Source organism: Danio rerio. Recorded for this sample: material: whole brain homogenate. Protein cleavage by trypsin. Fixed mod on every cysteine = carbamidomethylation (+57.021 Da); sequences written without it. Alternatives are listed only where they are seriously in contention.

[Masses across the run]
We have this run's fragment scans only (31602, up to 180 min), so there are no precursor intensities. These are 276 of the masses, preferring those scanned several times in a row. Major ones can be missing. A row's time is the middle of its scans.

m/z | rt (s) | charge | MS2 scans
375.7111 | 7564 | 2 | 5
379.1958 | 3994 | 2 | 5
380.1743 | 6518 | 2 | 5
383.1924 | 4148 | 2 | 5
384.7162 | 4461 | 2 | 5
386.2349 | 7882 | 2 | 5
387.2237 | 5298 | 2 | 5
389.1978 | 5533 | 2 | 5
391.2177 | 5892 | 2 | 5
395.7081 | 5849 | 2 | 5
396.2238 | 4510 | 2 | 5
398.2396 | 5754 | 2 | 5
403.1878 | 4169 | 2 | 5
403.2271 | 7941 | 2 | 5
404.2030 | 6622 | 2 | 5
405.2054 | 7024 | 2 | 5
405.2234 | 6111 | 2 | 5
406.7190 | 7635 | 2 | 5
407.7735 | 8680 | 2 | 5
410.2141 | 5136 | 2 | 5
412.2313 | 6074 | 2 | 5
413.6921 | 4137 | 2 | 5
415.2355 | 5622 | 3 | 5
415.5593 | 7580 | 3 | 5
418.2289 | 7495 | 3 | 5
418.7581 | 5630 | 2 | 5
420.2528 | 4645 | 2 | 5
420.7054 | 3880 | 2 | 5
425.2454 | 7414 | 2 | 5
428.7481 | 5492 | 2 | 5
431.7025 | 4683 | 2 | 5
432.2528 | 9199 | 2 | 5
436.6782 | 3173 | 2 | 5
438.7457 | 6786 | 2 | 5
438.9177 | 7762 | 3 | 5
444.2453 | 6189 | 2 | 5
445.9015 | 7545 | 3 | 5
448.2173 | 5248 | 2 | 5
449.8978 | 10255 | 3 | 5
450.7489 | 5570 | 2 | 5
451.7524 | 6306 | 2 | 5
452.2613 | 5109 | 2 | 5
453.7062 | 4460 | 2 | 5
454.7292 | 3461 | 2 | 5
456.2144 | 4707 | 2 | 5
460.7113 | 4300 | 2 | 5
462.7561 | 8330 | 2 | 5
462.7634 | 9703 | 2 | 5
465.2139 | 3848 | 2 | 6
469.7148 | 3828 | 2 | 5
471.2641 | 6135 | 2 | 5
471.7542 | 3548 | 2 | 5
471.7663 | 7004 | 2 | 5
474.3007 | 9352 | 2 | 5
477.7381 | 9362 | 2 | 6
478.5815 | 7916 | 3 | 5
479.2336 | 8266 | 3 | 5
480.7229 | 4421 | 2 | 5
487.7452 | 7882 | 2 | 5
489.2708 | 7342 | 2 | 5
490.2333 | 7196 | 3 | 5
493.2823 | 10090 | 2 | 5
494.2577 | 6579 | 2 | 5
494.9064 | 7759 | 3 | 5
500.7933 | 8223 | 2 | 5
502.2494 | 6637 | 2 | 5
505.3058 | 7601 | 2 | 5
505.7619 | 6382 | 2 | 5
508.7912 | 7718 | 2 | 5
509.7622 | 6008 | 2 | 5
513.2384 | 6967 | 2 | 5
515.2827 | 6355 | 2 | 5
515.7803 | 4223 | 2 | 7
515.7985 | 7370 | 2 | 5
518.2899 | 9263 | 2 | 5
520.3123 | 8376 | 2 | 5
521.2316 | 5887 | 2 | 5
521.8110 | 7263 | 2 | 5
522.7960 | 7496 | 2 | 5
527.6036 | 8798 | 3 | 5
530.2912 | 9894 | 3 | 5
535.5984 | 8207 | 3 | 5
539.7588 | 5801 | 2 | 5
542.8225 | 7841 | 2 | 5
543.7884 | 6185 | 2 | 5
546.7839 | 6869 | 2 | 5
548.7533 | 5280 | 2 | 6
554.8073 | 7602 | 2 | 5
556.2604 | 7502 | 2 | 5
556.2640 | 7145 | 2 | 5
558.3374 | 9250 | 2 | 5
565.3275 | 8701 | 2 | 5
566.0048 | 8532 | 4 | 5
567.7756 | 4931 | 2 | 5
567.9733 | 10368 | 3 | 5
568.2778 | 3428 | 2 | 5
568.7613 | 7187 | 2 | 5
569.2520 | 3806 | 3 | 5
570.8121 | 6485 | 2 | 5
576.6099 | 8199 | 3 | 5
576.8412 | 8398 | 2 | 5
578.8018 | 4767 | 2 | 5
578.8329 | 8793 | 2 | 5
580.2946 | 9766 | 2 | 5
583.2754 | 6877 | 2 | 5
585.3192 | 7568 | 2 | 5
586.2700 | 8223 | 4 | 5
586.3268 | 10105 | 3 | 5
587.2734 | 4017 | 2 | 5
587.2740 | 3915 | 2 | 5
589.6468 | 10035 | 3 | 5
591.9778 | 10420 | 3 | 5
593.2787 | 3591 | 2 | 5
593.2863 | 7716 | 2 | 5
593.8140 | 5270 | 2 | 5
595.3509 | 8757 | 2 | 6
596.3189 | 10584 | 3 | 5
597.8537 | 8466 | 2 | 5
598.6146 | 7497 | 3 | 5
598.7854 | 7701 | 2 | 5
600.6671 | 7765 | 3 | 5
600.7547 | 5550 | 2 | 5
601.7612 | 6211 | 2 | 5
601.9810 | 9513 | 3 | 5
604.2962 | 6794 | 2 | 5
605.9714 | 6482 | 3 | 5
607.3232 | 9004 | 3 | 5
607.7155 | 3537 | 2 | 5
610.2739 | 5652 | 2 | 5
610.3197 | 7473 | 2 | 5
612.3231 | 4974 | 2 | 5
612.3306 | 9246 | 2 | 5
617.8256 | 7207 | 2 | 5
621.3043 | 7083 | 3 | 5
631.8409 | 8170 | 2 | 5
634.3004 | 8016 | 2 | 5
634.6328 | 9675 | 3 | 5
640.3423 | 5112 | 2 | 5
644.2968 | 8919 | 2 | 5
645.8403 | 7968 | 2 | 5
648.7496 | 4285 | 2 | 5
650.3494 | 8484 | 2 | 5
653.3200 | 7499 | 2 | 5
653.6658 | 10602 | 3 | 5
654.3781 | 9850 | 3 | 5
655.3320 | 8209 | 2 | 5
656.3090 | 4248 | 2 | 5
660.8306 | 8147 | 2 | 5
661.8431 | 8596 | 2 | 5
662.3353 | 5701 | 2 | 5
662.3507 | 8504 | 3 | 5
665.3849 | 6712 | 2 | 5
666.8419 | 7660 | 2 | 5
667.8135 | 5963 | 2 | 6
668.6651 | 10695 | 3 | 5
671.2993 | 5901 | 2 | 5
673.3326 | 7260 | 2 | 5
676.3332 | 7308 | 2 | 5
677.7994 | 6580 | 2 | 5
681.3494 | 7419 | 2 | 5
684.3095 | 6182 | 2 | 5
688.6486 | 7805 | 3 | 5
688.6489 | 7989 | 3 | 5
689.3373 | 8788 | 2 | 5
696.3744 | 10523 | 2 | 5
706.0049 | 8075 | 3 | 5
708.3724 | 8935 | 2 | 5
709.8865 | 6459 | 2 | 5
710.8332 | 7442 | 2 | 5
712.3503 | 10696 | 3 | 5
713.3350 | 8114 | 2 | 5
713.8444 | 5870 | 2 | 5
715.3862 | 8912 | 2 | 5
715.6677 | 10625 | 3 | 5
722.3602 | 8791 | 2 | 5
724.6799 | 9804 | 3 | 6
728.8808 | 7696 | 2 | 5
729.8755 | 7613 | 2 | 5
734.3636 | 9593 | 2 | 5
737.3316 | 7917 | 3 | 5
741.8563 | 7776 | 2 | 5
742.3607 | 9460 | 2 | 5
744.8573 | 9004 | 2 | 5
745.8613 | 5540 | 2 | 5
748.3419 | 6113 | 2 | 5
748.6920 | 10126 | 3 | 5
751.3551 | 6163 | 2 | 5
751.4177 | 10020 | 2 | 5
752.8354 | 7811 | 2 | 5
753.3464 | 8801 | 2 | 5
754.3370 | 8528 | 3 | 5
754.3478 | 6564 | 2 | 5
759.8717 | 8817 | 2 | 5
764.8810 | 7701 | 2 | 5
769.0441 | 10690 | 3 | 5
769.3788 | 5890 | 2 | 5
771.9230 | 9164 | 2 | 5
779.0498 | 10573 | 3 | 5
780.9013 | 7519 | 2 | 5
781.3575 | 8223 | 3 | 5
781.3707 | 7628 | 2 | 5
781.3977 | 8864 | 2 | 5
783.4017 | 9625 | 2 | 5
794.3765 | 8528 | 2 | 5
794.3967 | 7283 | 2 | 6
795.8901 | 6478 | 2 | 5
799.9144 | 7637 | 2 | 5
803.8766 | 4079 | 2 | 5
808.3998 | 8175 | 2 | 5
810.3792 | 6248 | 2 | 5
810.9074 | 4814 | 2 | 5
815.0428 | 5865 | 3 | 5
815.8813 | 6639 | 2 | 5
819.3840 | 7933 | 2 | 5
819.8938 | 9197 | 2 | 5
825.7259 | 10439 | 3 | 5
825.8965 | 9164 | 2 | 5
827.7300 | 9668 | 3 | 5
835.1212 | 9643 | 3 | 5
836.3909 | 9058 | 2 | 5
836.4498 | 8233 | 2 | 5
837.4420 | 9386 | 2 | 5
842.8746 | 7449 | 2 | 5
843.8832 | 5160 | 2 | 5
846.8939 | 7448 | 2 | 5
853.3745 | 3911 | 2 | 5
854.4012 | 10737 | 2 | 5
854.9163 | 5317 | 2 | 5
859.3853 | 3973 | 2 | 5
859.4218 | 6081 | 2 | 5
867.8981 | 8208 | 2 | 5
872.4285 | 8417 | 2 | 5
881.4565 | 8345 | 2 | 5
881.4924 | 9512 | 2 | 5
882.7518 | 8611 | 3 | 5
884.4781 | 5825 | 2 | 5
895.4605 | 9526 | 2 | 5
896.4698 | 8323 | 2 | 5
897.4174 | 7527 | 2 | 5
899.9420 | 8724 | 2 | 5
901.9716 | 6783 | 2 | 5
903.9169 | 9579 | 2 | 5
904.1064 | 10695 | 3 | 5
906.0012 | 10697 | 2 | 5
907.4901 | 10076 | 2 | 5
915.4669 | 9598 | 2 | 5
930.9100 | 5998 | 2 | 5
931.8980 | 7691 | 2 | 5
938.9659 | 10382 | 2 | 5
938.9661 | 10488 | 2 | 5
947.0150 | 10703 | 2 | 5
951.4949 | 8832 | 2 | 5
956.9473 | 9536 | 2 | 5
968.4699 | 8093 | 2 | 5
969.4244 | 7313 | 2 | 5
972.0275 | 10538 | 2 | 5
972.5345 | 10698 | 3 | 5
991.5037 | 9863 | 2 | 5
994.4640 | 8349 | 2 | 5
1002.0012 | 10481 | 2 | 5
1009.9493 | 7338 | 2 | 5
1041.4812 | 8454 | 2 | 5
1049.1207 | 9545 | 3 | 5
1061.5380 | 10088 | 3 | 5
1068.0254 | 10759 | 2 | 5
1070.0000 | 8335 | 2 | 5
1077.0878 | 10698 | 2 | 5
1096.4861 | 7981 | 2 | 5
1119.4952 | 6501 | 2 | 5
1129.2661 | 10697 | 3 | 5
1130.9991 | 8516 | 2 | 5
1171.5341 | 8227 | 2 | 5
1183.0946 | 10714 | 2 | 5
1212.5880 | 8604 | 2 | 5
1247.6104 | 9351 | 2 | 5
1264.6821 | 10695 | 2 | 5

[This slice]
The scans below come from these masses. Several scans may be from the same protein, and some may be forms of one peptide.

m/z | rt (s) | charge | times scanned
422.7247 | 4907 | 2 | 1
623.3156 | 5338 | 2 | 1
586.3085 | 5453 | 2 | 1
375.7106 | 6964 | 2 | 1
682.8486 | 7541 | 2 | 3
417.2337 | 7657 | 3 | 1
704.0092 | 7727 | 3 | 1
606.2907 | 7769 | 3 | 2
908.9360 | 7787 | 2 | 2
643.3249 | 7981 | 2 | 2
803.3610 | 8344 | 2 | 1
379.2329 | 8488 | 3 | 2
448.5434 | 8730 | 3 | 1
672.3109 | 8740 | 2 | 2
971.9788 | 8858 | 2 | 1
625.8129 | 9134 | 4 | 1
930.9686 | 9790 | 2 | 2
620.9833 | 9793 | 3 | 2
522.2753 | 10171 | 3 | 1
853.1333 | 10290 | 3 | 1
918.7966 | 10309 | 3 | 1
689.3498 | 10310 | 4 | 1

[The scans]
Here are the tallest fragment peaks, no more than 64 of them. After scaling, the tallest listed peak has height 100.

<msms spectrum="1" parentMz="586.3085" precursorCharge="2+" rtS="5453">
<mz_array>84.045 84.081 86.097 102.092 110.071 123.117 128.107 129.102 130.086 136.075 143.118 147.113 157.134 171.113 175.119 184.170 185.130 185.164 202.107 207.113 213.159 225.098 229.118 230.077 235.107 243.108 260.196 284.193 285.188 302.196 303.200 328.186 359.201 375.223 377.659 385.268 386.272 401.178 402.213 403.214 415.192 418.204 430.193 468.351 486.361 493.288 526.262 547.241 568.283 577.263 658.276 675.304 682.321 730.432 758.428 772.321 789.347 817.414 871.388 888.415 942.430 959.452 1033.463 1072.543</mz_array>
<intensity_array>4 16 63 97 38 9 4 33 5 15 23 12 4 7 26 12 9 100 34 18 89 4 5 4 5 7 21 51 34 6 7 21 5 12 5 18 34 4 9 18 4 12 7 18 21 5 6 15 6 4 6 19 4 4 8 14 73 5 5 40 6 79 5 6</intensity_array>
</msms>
Shortlist:
- VLAVNQENER (almost certain)
Source protein: Actinin alpha 3b (actn3b, Q8AX99)
Peak labels: a2 at 185.164, b2 at 213.159, y8 at 959.452, y6 at 789.347, immonium L/I at 86.097, b3 at 284.193, y7 at 888.415, y1 at 175.119, int AV-CO at 143.118, y5 at 675.304, y4 at 547.241, y6-NH3 at 772.321, y3 at 418.204, int LA at 185.130, int AV at 171.113, int NQ at 243.108, y9 at 1072.543, y5-NH3 at 658.276, y8-NH3 at 942.430, y7-NH3 at 871.388, int LA-CO at 157.134, y3-NH3 at 401.178, immonium E-H2O at 84.045

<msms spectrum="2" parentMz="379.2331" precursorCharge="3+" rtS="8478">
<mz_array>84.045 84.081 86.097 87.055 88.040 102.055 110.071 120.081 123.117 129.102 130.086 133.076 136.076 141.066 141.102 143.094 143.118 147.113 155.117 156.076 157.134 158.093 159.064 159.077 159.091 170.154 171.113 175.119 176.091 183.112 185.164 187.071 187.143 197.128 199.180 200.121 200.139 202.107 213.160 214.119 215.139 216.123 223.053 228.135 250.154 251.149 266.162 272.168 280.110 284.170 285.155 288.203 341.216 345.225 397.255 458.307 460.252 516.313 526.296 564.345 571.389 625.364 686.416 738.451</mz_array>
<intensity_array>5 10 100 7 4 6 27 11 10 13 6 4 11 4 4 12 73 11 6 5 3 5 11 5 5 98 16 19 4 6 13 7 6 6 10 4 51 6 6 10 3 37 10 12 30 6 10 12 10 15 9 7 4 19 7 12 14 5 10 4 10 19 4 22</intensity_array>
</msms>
Shortlist:
- AVNILVELHK (almost certain)
Source protein: Direct IAP-binding protein with low pI (diablob, A7E270)
Peak labels: immonium L/I at 86.097, a2 at 143.118, immonium H at 110.071, y6 at 738.451, y5 at 625.364, b2 at 171.113, y2 at 284.170, y1-H2O at 129.102, y1 at 147.113, immonium K-NH3 at 84.081, y4 at 526.296, y2-H2O at 266.162, b3 at 285.155, y3 at 397.255, immonium N at 87.055, y1-NH3 at 130.086, immonium E at 102.055, immonium E-H2O at 84.045, int NIL at 341.216

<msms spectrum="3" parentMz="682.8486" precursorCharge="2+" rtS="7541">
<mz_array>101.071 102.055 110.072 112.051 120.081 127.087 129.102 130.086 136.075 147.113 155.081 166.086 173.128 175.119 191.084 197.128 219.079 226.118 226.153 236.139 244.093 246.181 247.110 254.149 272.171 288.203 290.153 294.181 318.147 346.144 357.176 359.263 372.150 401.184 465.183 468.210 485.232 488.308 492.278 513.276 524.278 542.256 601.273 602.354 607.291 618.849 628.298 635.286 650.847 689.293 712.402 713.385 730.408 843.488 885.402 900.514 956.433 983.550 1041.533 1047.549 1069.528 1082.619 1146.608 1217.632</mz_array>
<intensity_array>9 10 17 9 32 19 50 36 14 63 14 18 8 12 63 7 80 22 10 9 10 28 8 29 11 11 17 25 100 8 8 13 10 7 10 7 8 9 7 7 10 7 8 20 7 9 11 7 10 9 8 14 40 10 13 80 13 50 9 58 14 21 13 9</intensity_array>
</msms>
Shortlist:
- M[+15.9949]AVM[+15.9949]GIQNEIVK (almost certain)
Source protein: Actinin alpha 3b (actn3b, Q8AX99)
Peak labels: b3 at 318.147, y8 at 900.514, b2 at 219.079, y1 at 147.113, a2 at 191.084, y9 at 1047.549, y1-H2O at 129.102, y9-CH4SO at 983.550, y6 at 730.408, y1-NH3 at 130.086, b3-CH4SO at 254.149, y2 at 246.181, y10-CH4SO at 1082.619, y5 at 602.354, a3 at 290.153, b2-CH4SO at 155.081, y6-NH3 at 713.385, y10 at 1146.608, y3 at 359.263, immonium E at 102.055, int QNE at 372.150, b4 at 465.183, int NE at 244.093, precursor-CH4SO++ at 650.847, y7 at 843.488, y9++ at 524.278, immonium Q at 101.071, y4 at 488.308, int IQNE at 485.232, int VM[+15.9949] at 247.110, int NEI at 357.176, y6-H2O at 712.402, b6 at 635.286, b4-CH4SO at 401.184, y9-CH4SO++ at 492.278, a6 at 607.291

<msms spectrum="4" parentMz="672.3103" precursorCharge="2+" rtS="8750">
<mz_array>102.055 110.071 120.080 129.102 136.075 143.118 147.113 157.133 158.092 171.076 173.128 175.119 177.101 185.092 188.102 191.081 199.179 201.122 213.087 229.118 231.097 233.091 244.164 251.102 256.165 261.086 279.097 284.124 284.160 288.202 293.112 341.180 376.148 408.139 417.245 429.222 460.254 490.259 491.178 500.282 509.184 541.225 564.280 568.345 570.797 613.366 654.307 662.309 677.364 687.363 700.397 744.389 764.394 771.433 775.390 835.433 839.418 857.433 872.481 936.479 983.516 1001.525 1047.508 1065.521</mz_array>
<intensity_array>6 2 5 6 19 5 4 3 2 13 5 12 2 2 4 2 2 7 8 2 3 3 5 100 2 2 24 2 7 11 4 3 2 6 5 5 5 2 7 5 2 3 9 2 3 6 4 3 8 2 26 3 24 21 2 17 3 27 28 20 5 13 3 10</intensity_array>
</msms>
Shortlist:
- DYETASLM[+15.9949]EIR (almost certain)
Source protein: Actinin alpha 3b (actn3b, Q8AX99)
Peak labels: a2 at 251.102, y8-CH4SO at 872.481, y6-CH4SO at 700.397, b2 at 279.097, y6 at 764.394, y7-CH4SO at 771.433, y8 at 936.479, immonium Y at 136.075, y7 at 835.433, y9-CH4SO at 1001.525, y1 at 175.119, y2 at 288.202, y9 at 1065.521, y4 at 564.280, y5 at 677.364, int ET-H2O at 213.087, int SL at 201.122, b4-H2O at 491.178, b3 at 408.139, immonium E at 102.055, y5-CH4SO at 613.366, y3 at 417.245, int SL-CO at 173.128, y4-CH4SO at 500.282, int YE at 293.112, y9-H2O at 1047.508, int ET at 231.097, b2-H2O at 261.086, b4 at 509.184, y1-NH3 at 158.092

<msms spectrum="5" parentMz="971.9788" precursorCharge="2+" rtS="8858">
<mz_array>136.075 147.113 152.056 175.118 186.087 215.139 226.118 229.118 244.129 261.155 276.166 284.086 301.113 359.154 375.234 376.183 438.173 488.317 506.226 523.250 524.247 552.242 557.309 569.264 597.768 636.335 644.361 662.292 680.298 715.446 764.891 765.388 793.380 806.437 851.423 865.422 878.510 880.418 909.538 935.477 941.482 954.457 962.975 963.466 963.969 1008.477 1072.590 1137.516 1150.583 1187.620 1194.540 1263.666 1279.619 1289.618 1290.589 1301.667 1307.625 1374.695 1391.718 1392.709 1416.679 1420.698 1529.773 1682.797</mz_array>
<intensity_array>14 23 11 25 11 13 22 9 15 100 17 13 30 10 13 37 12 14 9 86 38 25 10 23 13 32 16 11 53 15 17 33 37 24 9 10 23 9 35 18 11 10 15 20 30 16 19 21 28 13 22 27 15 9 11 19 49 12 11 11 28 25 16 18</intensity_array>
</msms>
Shortlist:
- LEGDHQLSQEGLIFDNK (almost certain)
Source protein: a variant or close relative of Actinin alpha 3b (actn3b, Q8AX99)
Peak labels: y2 at 261.155, y4 at 523.250, b6 at 680.298, b12 at 1307.625, a5 at 524.247, y3 at 376.183, b7 at 793.380, a7 at 765.388, y5 at 636.335, precursor-NH3++ iso1 at 963.969, y10 at 1150.583, y11 at 1263.666, b5 at 552.242, b13 at 1420.698, y7 at 806.437, y1 at 147.113, b10++ at 569.264, b11 at 1194.540, b10 at 1137.516, precursor-NH3++ at 963.466, y8 at 935.477, b15 at 1682.797, y13++ at 764.891, b9 at 1008.477, a12 at 1279.619, precursor-H2O++ at 962.975, y2-NH3 at 244.129, a2 at 215.139, b11++ at 597.768, int GDHQ at 438.173, y12-NH3 at 1374.695, a13 at 1392.709, y12 at 1391.718, b12-NH3 at 1290.589, b6-H2O at 662.292, y3-NH3 at 359.154, b12-H2O at 1289.618, y4-NH3 at 506.226, b8 at 880.418

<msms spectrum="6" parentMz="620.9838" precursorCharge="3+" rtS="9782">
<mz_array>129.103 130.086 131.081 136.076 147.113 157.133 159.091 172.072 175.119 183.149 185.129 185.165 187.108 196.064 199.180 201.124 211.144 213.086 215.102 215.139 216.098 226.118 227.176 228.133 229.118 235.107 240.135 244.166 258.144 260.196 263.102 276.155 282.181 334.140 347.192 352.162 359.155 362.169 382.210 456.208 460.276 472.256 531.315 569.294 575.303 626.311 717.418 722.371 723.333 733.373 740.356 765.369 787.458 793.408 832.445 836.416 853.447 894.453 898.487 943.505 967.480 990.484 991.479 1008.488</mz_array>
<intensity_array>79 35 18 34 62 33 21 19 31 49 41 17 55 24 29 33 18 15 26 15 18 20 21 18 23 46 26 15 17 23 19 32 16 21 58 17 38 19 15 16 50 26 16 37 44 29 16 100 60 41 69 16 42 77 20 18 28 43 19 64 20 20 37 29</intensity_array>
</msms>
Shortlist:
- KDDPIGNLNTAFDIAEK (highly likely)
Source protein: a variant or close relative of Actinin alpha 3b (actn3b, Q8AX99)
Peak labels: y6 at 722.371, y1-H2O at 129.103, y7 at 793.408, b7 at 740.356, y1 at 147.113, b7-NH3 at 723.333, y3 at 347.192, y4 at 460.276, int PI-CO at 183.149, int FD-CO at 235.107, y5 at 575.303, y8 at 894.453, int IA at 185.129, b3 at 359.155, y9-NH3 at 991.479, b5 at 569.294, y1-NH3 at 130.086, int DI-CO at 201.124, int IA-CO at 157.133, y2 at 276.155, b6 at 626.311, b8 at 853.447, int DI at 229.118, int AFD at 334.140, b9 at 967.480, y9-H2O at 990.484, b2-H2O at 226.118, int GN at 172.072, int FD at 263.102, b7-NH3++ at 362.169, int NT at 216.098, int PI at 211.144, b8-NH3 at 836.416, int NL at 228.133, y2-H2O at 258.144, b4 at 456.208, int DP at 213.086, int PIGN at 382.210

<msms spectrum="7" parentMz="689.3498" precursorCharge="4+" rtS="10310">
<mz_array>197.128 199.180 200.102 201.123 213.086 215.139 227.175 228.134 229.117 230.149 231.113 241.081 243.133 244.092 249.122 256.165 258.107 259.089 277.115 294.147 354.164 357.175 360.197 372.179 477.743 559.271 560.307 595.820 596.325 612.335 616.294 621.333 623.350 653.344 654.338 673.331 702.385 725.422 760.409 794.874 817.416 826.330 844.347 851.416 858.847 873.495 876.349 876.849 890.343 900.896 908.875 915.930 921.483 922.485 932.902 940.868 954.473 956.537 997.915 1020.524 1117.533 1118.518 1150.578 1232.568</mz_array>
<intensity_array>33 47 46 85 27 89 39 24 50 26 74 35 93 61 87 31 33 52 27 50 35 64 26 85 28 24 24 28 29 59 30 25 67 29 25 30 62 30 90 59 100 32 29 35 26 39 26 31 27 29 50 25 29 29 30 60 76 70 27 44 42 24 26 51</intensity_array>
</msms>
Shortlist:
- VEQIAAIAQELNELDYHDAATVNAR (almost certain)
Source protein: Actinin alpha 3b (actn3b, Q8AX99)
Peak labels: y8 at 817.416, a2 at 201.123, y9 at 954.473, b3 at 357.175, y7 at 702.385, b6 at 612.335, y14++ at 794.874, y11 at 1232.568, b2 at 229.117, y10 at 1117.533, y15++ at 851.416, int DAA at 258.107, int IAA at 256.165, y12++ at 673.331, b7 at 725.422, y9++ at 477.743, y3 at 360.197, y16++ at 915.930, y10++ at 559.271, y5 at 560.307

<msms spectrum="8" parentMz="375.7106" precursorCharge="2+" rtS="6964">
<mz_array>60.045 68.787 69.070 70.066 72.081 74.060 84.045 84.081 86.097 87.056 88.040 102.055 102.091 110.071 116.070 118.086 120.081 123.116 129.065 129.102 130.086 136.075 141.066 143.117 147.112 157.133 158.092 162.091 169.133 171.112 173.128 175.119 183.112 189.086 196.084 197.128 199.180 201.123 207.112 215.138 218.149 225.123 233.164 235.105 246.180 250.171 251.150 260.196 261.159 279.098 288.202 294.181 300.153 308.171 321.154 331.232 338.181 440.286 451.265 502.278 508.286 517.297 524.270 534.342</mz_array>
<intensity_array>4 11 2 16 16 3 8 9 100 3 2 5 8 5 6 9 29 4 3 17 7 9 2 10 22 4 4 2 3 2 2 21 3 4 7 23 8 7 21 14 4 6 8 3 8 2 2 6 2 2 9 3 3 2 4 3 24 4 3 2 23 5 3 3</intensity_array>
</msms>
Shortlist:
- KGGDVFK (less likely)
Source protein: E3 ubiquitin-protein ligase TRIM39 isoform X1 (LOC558300, A0AC58J0N8), if the peptide is right
Peak labels: immonium F at 120.081, y4 at 508.286, y1 at 147.112, y1-H2O at 129.102, immonium V at 72.081, immonium K-NH3 at 84.081, y1-NH3 at 130.086, y2 at 294.181, immonium D at 88.040

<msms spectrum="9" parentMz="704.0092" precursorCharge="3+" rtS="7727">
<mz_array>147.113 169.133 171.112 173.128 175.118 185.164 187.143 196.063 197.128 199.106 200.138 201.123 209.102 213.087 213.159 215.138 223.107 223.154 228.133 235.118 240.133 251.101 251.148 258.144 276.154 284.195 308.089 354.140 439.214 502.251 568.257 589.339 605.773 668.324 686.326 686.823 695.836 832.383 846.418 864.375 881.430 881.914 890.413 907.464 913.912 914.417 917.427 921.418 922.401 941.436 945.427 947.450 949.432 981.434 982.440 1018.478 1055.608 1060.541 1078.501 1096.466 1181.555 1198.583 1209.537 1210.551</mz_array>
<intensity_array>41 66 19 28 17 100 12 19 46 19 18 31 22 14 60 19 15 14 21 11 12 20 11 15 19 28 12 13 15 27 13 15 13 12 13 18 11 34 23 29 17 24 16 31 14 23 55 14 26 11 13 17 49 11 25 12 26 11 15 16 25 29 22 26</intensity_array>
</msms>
Shortlist:
- VLAVNQENERLM[+15.9949]EEYEK (highly likely)
Source protein: Actinin alpha 3b (actn3b, Q8AX99)
Peak labels: a2 at 185.164, b2 at 213.159, y15-CH4SO++ at 917.427, y15++ at 949.432, y1 at 147.113, y13-CH4SO++ at 832.383, y13++ at 864.375, b3 at 284.195, b16++ at 982.440, y14-CH4SO++ at 881.914, y14++ iso1 at 914.417, y2 at 276.154, y2-H2O at 258.144, y3 at 439.214, y14++ at 913.912, y4 at 568.257

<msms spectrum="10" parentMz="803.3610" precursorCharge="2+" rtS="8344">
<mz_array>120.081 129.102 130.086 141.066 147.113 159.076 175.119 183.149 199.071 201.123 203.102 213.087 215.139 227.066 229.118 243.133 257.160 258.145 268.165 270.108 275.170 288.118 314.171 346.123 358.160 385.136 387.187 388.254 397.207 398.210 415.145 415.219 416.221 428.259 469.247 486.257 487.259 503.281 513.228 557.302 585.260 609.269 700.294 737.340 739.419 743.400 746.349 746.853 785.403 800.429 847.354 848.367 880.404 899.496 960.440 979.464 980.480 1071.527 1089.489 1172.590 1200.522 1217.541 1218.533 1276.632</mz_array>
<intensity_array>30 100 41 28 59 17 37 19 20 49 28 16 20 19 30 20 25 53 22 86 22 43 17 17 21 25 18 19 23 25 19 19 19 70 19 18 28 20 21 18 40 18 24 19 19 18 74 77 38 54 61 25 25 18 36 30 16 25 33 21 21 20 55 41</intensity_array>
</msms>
Shortlist:
- ASEVEEIFDGHDEK via the M+1 peak (highly likely)
Source protein: SWI/SNF-related matrix-associated actin-dependent regulator of chromatin subfamily B member 1-A (smarcb1a, Q5U379)
Peak labels: y1-H2O at 129.102, b3-H2O at 270.108, y7 at 847.354, y1 at 147.113, y10 at 1218.533, y2-H2O at 258.145, b3 at 288.118, y1-NH3 at 130.086, y5 at 585.260, y8 at 960.440, y9 at 1089.489, immonium F at 120.081, b2-H2O at 141.066, y6 at 700.294, y10-H2O at 1200.522, int EVE at 358.160, b4 at 387.187, b2 at 159.076

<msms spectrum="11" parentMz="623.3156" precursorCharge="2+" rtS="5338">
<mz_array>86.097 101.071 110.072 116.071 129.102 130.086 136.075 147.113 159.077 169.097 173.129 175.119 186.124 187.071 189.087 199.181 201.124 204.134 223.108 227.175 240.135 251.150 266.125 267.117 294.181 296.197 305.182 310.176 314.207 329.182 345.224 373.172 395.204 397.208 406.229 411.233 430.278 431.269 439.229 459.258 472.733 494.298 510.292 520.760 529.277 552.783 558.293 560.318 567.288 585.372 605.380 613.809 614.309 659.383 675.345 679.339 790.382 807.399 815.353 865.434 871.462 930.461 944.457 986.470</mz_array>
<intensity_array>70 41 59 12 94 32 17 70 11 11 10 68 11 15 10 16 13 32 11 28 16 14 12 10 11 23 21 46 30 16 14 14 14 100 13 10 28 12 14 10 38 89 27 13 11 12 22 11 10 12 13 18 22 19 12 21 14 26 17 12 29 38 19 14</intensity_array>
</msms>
Shortlist:
- STLHQSWTTGK (almost certain)
Source protein: a variant or close relative of Actinin alpha 3b (actn3b, Q8AX99)
Peak labels: y1-H2O at 129.102, y1 at 147.113, immonium L/I at 86.097, immonium H at 110.072, immonium Q at 101.071, y8++ at 472.733, y1-NH3 at 130.086, y2 at 204.134, y7 at 807.399, precursor-H2O++ at 614.309, y3 at 305.182, y6 at 679.339, y8 at 944.457, b4 at 439.229, y4 at 406.229, y9-NH3++ at 520.760, y2-H2O at 186.124, y9++ at 529.277, b5 at 567.288, b2 at 189.087, a4 at 411.233

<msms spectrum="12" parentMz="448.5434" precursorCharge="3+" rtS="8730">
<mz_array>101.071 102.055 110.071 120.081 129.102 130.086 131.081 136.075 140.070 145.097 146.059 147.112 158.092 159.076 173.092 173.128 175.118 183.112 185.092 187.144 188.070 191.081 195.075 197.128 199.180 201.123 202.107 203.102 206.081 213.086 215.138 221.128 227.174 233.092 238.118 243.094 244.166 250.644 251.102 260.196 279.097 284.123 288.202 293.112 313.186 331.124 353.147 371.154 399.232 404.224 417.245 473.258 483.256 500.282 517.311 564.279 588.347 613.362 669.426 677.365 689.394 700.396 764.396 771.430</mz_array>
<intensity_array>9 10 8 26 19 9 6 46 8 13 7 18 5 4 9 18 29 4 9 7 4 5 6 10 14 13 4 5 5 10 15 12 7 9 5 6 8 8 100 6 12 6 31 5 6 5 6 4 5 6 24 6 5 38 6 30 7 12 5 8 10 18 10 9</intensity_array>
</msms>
The same neutral mass as scan 4, at another charge and at about the same time. Shared peaks include that scan's b2, y1, y2, y3, y4, y5 and y6.
Shortlist:
- DYETASLM[+15.9949]EIR (almost certain)
Source protein: Actinin alpha 3b (actn3b, Q8AX99)
Peak labels: a2 at 251.102, immonium Y at 136.075, y4-CH4SO at 500.282, y2 at 288.202, y4 at 564.279, y1 at 175.118, y3 at 417.245, y6-CH4SO at 700.396, b2 at 279.097, y5-CH4SO at 613.362, immonium E at 102.055, y6 at 764.396, y7-CH4SO at 771.430, y5 at 677.365, y1-NH3 at 158.092, y3-H2O at 399.232

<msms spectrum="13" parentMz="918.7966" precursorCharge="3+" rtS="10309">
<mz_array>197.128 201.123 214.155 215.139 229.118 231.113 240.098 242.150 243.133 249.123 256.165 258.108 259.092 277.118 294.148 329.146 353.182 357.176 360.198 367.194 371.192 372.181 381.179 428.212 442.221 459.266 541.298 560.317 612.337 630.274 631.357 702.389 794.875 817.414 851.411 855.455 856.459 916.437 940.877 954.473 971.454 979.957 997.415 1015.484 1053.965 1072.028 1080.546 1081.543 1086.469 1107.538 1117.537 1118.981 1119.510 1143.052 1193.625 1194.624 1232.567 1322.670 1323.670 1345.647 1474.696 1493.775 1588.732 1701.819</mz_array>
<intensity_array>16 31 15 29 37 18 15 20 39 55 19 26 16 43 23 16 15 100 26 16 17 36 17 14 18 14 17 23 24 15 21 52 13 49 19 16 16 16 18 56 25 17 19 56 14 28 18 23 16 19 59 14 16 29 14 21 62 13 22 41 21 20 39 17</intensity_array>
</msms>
Same neutral mass as scan 7, in a different charge state and at about the same time. Shared peaks include that scan's y5, y7, y8, y9, y10, y11, y14++ and y15++.
Shortlist:
- VEQIAAIAQELNELDYHDAATVNAR (almost certain)
Source protein: Actinin alpha 3b (actn3b, Q8AX99)
Peak labels: b3 at 357.176, y11 at 1232.567, y10 at 1117.537, y18++ at 1015.484, y9 at 954.473, y7 at 702.389, y8 at 817.414, y12 at 1345.647, int EL at 243.133, y14 at 1588.732, b2 at 229.118, a2 at 201.123, int EL-CO at 215.139, y21++ at 1143.052, y19++ at 1072.028, int EQ at 258.108, y3 at 360.198, y17-NH3++ at 971.454, b6 at 612.337, y5 at 560.317, y6 at 631.357, y13 at 1474.696, int QI at 242.150, y20++ at 1107.538, int IAA at 256.165, y15++ at 851.411, b5 at 541.298, int EQI at 371.192, y15 at 1701.819, y17++ at 979.957, int AQE at 329.146, int EQ-H2O at 240.098, int EQI-H2O at 353.182, int QI-CO at 214.155, y4 at 459.266, y14++ at 794.875

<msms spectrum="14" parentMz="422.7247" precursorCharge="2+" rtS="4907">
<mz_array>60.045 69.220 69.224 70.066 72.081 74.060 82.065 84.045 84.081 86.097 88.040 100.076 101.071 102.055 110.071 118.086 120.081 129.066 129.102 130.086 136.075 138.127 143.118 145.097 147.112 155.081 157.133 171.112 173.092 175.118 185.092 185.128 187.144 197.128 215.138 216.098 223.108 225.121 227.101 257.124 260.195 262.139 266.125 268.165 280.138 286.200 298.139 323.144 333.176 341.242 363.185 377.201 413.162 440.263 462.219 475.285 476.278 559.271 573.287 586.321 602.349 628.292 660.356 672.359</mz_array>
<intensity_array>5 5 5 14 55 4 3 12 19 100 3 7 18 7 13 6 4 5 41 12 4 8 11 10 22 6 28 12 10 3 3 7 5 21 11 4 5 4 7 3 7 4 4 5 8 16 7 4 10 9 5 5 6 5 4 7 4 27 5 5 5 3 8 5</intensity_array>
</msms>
Shortlist:
- ATLPEADK (almost certain)
Source protein: Actinin alpha 3b (actn3b, Q8AX99)
Peak labels: immonium L/I at 86.097, y1-H2O at 129.102, y5 at 559.271, y1 at 147.112, immonium K-NH3 at 84.081, immonium P at 70.066, immonium E-H2O at 84.045, y1-NH3 at 130.086, a2 at 145.097, y3 at 333.176, b2 at 173.092, y5++ at 280.138, immonium E at 102.055, int PEA at 298.139, b2-H2O at 155.081, int PEAD at 413.162, b3-H2O at 268.165, y6 at 672.359, y4 at 462.219, immonium T at 74.060, y2 at 262.139, immonium D at 88.040

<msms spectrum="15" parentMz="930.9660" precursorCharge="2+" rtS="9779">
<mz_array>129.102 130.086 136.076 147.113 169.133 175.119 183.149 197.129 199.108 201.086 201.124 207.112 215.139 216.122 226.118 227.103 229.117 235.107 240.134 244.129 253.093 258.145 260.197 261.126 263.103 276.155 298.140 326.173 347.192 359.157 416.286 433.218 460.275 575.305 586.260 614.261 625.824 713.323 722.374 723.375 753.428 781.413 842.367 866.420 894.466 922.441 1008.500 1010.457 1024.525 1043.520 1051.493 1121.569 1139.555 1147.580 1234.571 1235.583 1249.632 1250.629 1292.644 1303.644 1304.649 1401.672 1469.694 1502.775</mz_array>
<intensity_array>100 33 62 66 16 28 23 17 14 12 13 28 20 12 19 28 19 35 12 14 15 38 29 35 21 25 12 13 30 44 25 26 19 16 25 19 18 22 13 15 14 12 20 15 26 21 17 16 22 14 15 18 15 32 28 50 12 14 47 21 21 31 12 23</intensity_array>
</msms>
Same neutral mass as scan 6, at another charge and at about the same time. Shared peaks include scan 6's b3, y1, y2, y3, y4, y5, y6 and y8.
Shortlist:
- KDDPIGNLNTAFDIAEK (highly likely)
Source protein: a variant or close relative of Actinin alpha 3b (actn3b, Q8AX99)
Peak labels: y1-H2O at 129.102, y1 at 147.113, y12 at 1292.644, b3 at 359.157, y2-H2O at 258.145, y1-NH3 at 130.086, b13 at 1401.672, y3 at 347.192, b2-NH3 at 227.103, y8 at 894.466, y2 at 276.155, y14 at 1502.775, b2-H2O at 226.118, y4 at 460.275, y10 at 1121.569, y9 at 1008.500, y5 at 575.305, b11 at 1139.555, b10-NH3 at 1051.493, b2 at 244.129, int DPI at 326.173, y6 at 722.374

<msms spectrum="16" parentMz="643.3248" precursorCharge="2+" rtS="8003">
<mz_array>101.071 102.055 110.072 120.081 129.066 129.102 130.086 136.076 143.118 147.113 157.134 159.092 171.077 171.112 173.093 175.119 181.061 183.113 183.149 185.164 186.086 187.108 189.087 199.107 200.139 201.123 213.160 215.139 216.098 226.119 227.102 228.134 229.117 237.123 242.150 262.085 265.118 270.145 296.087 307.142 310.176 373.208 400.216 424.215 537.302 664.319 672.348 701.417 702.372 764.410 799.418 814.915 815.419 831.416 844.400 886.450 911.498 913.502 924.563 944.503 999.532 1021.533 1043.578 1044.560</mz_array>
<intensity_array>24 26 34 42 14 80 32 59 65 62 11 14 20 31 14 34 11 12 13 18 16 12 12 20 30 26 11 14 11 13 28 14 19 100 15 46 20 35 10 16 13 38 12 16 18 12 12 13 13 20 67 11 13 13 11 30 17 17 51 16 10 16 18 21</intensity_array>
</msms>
Shortlist:
- TYEQNIINYK (almost certain)
Source protein: a variant or close relative of Actinin alpha 3b (actn3b, Q8AX99)
Peak labels: a2 at 237.123, y1-H2O at 129.102, y1 at 147.113, immonium Y at 136.076, y1-NH3 at 130.086, immonium E at 102.055, immonium Q at 101.071, b2 at 265.118, y4 at 537.302, y3 at 424.215, y8 at 1021.533, y2 at 310.176

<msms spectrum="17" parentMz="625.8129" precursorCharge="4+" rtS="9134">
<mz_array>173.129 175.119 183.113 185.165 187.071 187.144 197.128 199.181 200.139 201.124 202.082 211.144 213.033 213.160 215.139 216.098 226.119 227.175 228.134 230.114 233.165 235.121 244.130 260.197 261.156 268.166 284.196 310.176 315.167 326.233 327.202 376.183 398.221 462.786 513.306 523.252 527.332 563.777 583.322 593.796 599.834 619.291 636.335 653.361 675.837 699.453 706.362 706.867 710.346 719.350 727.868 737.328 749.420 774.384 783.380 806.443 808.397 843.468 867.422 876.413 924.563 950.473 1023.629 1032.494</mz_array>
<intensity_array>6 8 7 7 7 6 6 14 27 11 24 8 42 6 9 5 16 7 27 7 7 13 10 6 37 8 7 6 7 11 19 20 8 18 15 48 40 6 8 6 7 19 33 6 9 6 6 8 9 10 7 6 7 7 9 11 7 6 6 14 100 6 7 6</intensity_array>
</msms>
Against scan 5, the neutral mass is about 557.28 Da heavier. Recurring here: that scan's y2, y3, y4, y5 and y7. Moved by the same mass, divided by the ion's charge: that scan's b11++ to 876.413 (b16++ here).
Shortlist:
- SNIDKLEGDHQLSQEGLIFDNK (almost certain)
Source protein: a variant or close relative of Actinin alpha 3b (actn3b, Q8AX99)
Peak labels: y4 at 523.252, y2 at 261.156, y5 at 636.335, b2 at 202.082, y3 at 376.183, b11++ at 619.291, b16++ at 876.413, y7 at 806.443, y2-NH3 at 244.130, b13++ at 719.350, b14++ at 783.380, b13-H2O++ at 710.346, b12++ at 675.837, b3 at 315.167, y6 at 749.420, int GLI at 284.196, b14-H2O++ at 774.384, b6-H2O at 653.361

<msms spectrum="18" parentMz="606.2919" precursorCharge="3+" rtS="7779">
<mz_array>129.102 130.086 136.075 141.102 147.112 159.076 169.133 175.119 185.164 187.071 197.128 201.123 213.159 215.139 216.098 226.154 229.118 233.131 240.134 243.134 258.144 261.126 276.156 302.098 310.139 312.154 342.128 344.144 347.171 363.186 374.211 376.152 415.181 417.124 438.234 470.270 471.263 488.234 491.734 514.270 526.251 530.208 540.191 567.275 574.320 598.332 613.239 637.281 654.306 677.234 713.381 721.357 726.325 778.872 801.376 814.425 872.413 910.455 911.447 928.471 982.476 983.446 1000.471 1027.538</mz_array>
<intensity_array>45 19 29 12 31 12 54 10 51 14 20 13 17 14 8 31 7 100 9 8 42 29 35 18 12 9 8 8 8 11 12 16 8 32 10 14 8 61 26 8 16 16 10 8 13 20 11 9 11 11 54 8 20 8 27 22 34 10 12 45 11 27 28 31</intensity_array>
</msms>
Shortlist:
- M[+15.9949]LDADDIVNTPKPDEK (almost certain)
Source protein: a variant or close relative of Actinin alpha 3b (actn3b, Q8AX99)
Peak labels: a2 at 233.131, y4 at 488.234, y6 at 713.381, int IV-CO at 185.164, y8 at 928.471, y1-H2O at 129.102, y2-H2O at 258.144, y2 at 276.156, int DADD at 417.124, int PK at 226.154, y9 at 1027.538, y1 at 147.112, b2 at 261.126, y7 at 814.425, b7-CH4SO at 726.325, b2-CH4SO at 197.128, y1-NH3 at 130.086, int DAD at 302.098, int IV at 213.159, b3 at 376.152, int DA at 187.071, int LD-CO at 201.123, int DA-CO at 159.076, y8-NH3 at 911.447, y8-H2O at 910.455, int PKPD at 438.234, b3-CH4SO at 312.154, y14++ at 778.872, y13++ at 721.357, int DDI at 344.144, int PKPDE at 567.275, int LDAD at 415.181, int NT at 216.098, y9++ at 514.270, int PDE at 342.128, int LD at 229.118

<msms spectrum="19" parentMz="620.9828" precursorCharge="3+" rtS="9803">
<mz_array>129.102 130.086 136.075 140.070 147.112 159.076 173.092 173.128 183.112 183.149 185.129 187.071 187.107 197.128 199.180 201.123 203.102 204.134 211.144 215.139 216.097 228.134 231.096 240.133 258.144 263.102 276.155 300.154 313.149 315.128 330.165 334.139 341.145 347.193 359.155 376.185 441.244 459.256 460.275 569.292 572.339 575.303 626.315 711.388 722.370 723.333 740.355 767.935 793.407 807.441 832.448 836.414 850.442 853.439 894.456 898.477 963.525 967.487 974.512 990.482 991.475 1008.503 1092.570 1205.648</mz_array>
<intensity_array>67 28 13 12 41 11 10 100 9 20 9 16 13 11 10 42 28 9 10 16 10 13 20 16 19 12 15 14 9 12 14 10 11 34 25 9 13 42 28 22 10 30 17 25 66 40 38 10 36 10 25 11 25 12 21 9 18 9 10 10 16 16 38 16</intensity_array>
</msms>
Same precursor as scan 6 and at about the same time. Shared peaks include scan 6's y1, y2, y3, y4, y5, y6, y7 and y8.
Shortlist:
- KDDPIGNLNTAFDIAEK (highly likely)
Source protein: a variant or close relative of Actinin alpha 3b (actn3b, Q8AX99)
Peak labels: y1-H2O at 129.102, y6 at 722.370, y1 at 147.112, b7-NH3 at 723.333, b7 at 740.355, y7 at 793.407, y3 at 347.193, y5 at 575.303, y1-NH3 at 130.086, y4 at 460.275, b3 at 359.155, b5 at 569.292, y8 at 894.456, int PI-CO at 183.149, y2-H2O at 258.144, b6 at 626.315, y9-NH3 at 991.475, y9 at 1008.503, y2 at 276.155, y3-NH3 at 330.165, int DIA at 300.154, int NL at 228.134, b8 at 853.439, int FD at 263.102, b3-H2O at 341.145, b8-NH3 at 836.414, y9-H2O at 990.482, int PI at 211.144, int AFD at 334.139, int NT at 216.097, int TA at 173.092, int FDI at 376.185, b9 at 967.487, int IA at 185.129

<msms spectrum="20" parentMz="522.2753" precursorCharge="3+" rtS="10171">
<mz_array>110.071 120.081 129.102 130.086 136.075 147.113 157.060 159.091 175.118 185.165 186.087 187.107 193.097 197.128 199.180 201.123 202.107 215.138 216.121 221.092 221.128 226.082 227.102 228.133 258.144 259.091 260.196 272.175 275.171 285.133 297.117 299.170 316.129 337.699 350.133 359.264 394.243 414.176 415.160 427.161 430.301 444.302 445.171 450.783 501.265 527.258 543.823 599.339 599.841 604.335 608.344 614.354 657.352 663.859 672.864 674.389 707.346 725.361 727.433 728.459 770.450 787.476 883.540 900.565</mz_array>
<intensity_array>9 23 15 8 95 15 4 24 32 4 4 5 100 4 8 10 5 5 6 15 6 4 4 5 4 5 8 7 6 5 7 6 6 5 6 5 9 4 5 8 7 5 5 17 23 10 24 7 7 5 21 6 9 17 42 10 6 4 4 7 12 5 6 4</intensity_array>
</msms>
Shortlist:
- GYEEWLLTEIRR (almost certain)
Source protein: Actinin alpha 3b (actn3b, Q8AX99)
Peak labels: a2 at 193.097, immonium Y at 136.075, y10++ at 672.864, y1 at 175.118, immonium W at 159.091, y8++ at 543.823, y9++ at 608.344, y10-H2O++ at 663.859, y7++ at 450.783, b2 at 221.092, y6-NH3 at 770.450, y5 at 674.389, y6++ at 394.243, int EEW-H2O at 427.161, y9-H2O++ iso1 at 599.841, y9-H2O++ at 599.339, y7-NH3 at 883.540, int EW at 316.129, b3 at 350.133, int EE at 259.091, int EEW at 445.171, y5++ at 337.699, int LT at 215.138, y3 at 444.302, y6 at 787.476, int LT-H2O at 197.128, y7 at 900.565

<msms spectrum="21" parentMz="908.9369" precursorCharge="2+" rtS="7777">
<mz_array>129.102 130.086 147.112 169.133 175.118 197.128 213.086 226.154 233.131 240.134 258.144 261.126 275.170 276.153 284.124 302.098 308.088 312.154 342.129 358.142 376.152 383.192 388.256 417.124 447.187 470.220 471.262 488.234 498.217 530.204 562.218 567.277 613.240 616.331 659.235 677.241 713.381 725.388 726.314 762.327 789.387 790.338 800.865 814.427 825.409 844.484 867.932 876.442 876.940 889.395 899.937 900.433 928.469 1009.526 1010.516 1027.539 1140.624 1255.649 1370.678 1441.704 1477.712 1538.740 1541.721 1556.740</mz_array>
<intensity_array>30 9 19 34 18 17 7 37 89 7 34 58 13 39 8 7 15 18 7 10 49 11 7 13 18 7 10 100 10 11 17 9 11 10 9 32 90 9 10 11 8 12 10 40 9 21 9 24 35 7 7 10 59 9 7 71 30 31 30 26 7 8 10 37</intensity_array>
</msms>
The same neutral mass as scan 18, at another charge and at about the same time. Recurring here: scan 18's b3, y1, y2, y4, y6, y7, y8 and y9.
Shortlist:
- M[+15.9949]LDADDIVNTPKPDEK (almost certain)
Source protein: a variant or close relative of Actinin alpha 3b (actn3b, Q8AX99)
Peak labels: y4 at 488.234, y6 at 713.381, a2 at 233.131, y9 at 1027.539, y8 at 928.469, b2 at 261.126, b3 at 376.152, y7 at 814.427, y2 at 276.153, int PK at 226.154, y14 at 1556.740, precursor-CH4SO++ at 876.940, y2-H2O at 258.144, b6 at 677.241, y11 at 1255.649, y12 at 1370.678, y10 at 1140.624, y1-H2O at 129.102, y13 at 1441.704, y1 at 147.112, b3-CH4SO at 312.154, b4 at 447.187, b5 at 562.218, b2-CH4SO at 197.128, int DADD at 417.124, b6-CH4SO at 613.240, b4-CH4SO at 383.192, b3-H2O at 358.142, y5 at 616.331, b5-CH4SO at 498.217, b14 at 1541.721, y1-NH3 at 130.086, int PKPDE at 567.277, b6-H2O at 659.235, y9-H2O at 1009.526, y14-H2O at 1538.740, b8 at 889.395, int PD at 213.086, y4-H2O at 470.220, b14-CH4SO at 1477.712, int DAD at 302.098, int PDE at 342.129, y9-NH3 at 1010.516

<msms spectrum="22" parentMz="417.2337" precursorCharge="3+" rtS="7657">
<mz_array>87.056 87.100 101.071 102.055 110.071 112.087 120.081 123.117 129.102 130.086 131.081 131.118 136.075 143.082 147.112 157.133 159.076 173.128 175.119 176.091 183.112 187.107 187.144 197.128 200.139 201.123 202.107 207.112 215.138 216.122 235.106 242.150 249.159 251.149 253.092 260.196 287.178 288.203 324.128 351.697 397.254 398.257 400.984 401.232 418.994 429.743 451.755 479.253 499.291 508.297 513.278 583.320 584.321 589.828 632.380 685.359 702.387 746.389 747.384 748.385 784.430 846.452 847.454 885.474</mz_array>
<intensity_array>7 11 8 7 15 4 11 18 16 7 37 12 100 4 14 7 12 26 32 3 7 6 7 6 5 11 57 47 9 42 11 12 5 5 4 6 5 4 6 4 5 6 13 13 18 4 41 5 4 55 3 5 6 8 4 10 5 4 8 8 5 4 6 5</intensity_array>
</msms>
Shortlist:
- AYITVEELRR (almost certain)
Source protein: a variant or close relative of Actinin alpha 3b (actn3b, Q8AX99)
Peak labels: immonium Y at 136.075, y8++ at 508.297, a2 at 207.112, y7++ at 451.755, y1 at 175.119, int TV-CO at 173.128, y6++ at 401.232, int TV at 201.123, b2 at 235.106, y5-NH3 at 685.359, int IT at 215.138, y9++ at 589.828, int TV-H2O at 183.112, int IT-CO at 187.144, immonium E at 102.055, int IT-H2O at 197.128, y4++ at 287.178, y7-NH3 at 885.474, y5 at 702.387, y6-NH3 at 784.430, y8-H2O++ at 499.291, immonium R-NH3 at 112.087, y5++ at 351.697

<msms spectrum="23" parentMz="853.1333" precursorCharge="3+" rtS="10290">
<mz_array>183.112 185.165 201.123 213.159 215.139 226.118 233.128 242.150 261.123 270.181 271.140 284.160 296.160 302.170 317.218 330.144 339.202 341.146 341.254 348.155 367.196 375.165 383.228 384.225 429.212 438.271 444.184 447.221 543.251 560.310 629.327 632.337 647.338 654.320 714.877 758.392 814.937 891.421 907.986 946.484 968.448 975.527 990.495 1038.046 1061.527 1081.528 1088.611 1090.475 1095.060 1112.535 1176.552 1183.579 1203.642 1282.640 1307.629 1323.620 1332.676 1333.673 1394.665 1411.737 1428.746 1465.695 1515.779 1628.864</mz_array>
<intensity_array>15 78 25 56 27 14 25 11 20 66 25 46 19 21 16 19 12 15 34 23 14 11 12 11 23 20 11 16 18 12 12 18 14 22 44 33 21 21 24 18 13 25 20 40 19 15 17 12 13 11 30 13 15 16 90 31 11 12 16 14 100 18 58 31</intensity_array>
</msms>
Shortlist:
- LVGVNPYSVLSPQDITNKWEAVK (highly likely)
Source protein: Actinin alpha 3b (actn3b, Q8AX99)
Peak labels: y12 at 1428.746, a2 at 185.165, b3 at 270.181, y13 at 1515.779, b2 at 213.159, y12++ at 714.877, y18++ at 1038.046, y13++ at 758.392, y14 at 1628.864, int IT at 215.139, y8 at 975.527, int PY-CO at 233.128, int LS at 201.123, int GVN at 271.140, y16++ at 907.986, int PYS at 348.155, y14++ at 814.937, int PY at 261.123, int PYS-H2O at 330.144, y5 at 632.337, y9 at 1088.611, int PYSV at 447.221, y3 at 317.218, int PQD at 341.146, int LS-H2O at 183.112, y10 at 1203.642, int PYSVLS at 647.338, int PQ at 226.118, y19++ at 1095.060, int PYSVL at 560.310, int NPY at 375.165

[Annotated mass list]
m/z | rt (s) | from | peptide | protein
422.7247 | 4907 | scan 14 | ATLPEADK | actn3b
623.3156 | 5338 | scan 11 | STLHQSWTTGK | a variant or close relative of actn3b
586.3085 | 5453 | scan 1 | VLAVNQENER | actn3b
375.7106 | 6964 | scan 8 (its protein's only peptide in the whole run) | KGGDVFK (only a guess) | E3 ubiquitin-protein ligase TRIM39 isoform X1 (A0AC58J0N8), if the peptide is right (rests on one peptide)
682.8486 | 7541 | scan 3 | M[+15.9949]AVM[+15.9949]GIQNEIVK | actn3b
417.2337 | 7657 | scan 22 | AYITVEELRR | a variant or close relative of actn3b
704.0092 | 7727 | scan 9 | VLAVNQENERLM[+15.9949]EEYEK | actn3b
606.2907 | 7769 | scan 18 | M[+15.9949]LDADDIVNTPKPDEK | a variant or close relative of actn3b
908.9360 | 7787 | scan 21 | M[+15.9949]LDADDIVNTPKPDEK | a variant or close relative of actn3b
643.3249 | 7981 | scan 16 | TYEQNIINYK | a variant or close relative of actn3b
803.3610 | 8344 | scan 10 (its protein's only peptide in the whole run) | ASEVEEIFDGHDEK via the M+1 peak | smarcb1a (rests on one peptide)
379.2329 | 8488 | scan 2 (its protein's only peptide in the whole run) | AVNILVELHK | diablob (rests on one peptide)
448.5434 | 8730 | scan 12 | DYETASLM[+15.9949]EIR | actn3b
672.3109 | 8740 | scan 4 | DYETASLM[+15.9949]EIR | actn3b
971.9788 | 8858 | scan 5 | LEGDHQLSQEGLIFDNK | a variant or close relative of actn3b
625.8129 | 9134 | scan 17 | SNIDKLEGDHQLSQEGLIFDNK | a variant or close relative of actn3b
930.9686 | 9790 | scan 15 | KDDPIGNLNTAFDIAEK | a variant or close relative of actn3b
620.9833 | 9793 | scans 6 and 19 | KDDPIGNLNTAFDIAEK | a variant or close relative of actn3b
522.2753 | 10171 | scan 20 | GYEEWLLTEIRR | actn3b
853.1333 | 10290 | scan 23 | LVGVNPYSVLSPQDITNKWEAVK | actn3b
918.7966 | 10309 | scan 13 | VEQIAAIAQELNELDYHDAATVNAR | actn3b
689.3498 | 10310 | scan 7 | VEQIAAIAQELNELDYHDAATVNAR | actn3b

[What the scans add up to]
- Scans 1, 3, 4, 5, 6, 7, 9, 11, 12, 13, 14, 15, 16, 17, 18, 19, 20, 21, 22 and 23: 15 peptides of Actinin alpha 3b (actn3b, Q8AX99) or of its close relatives.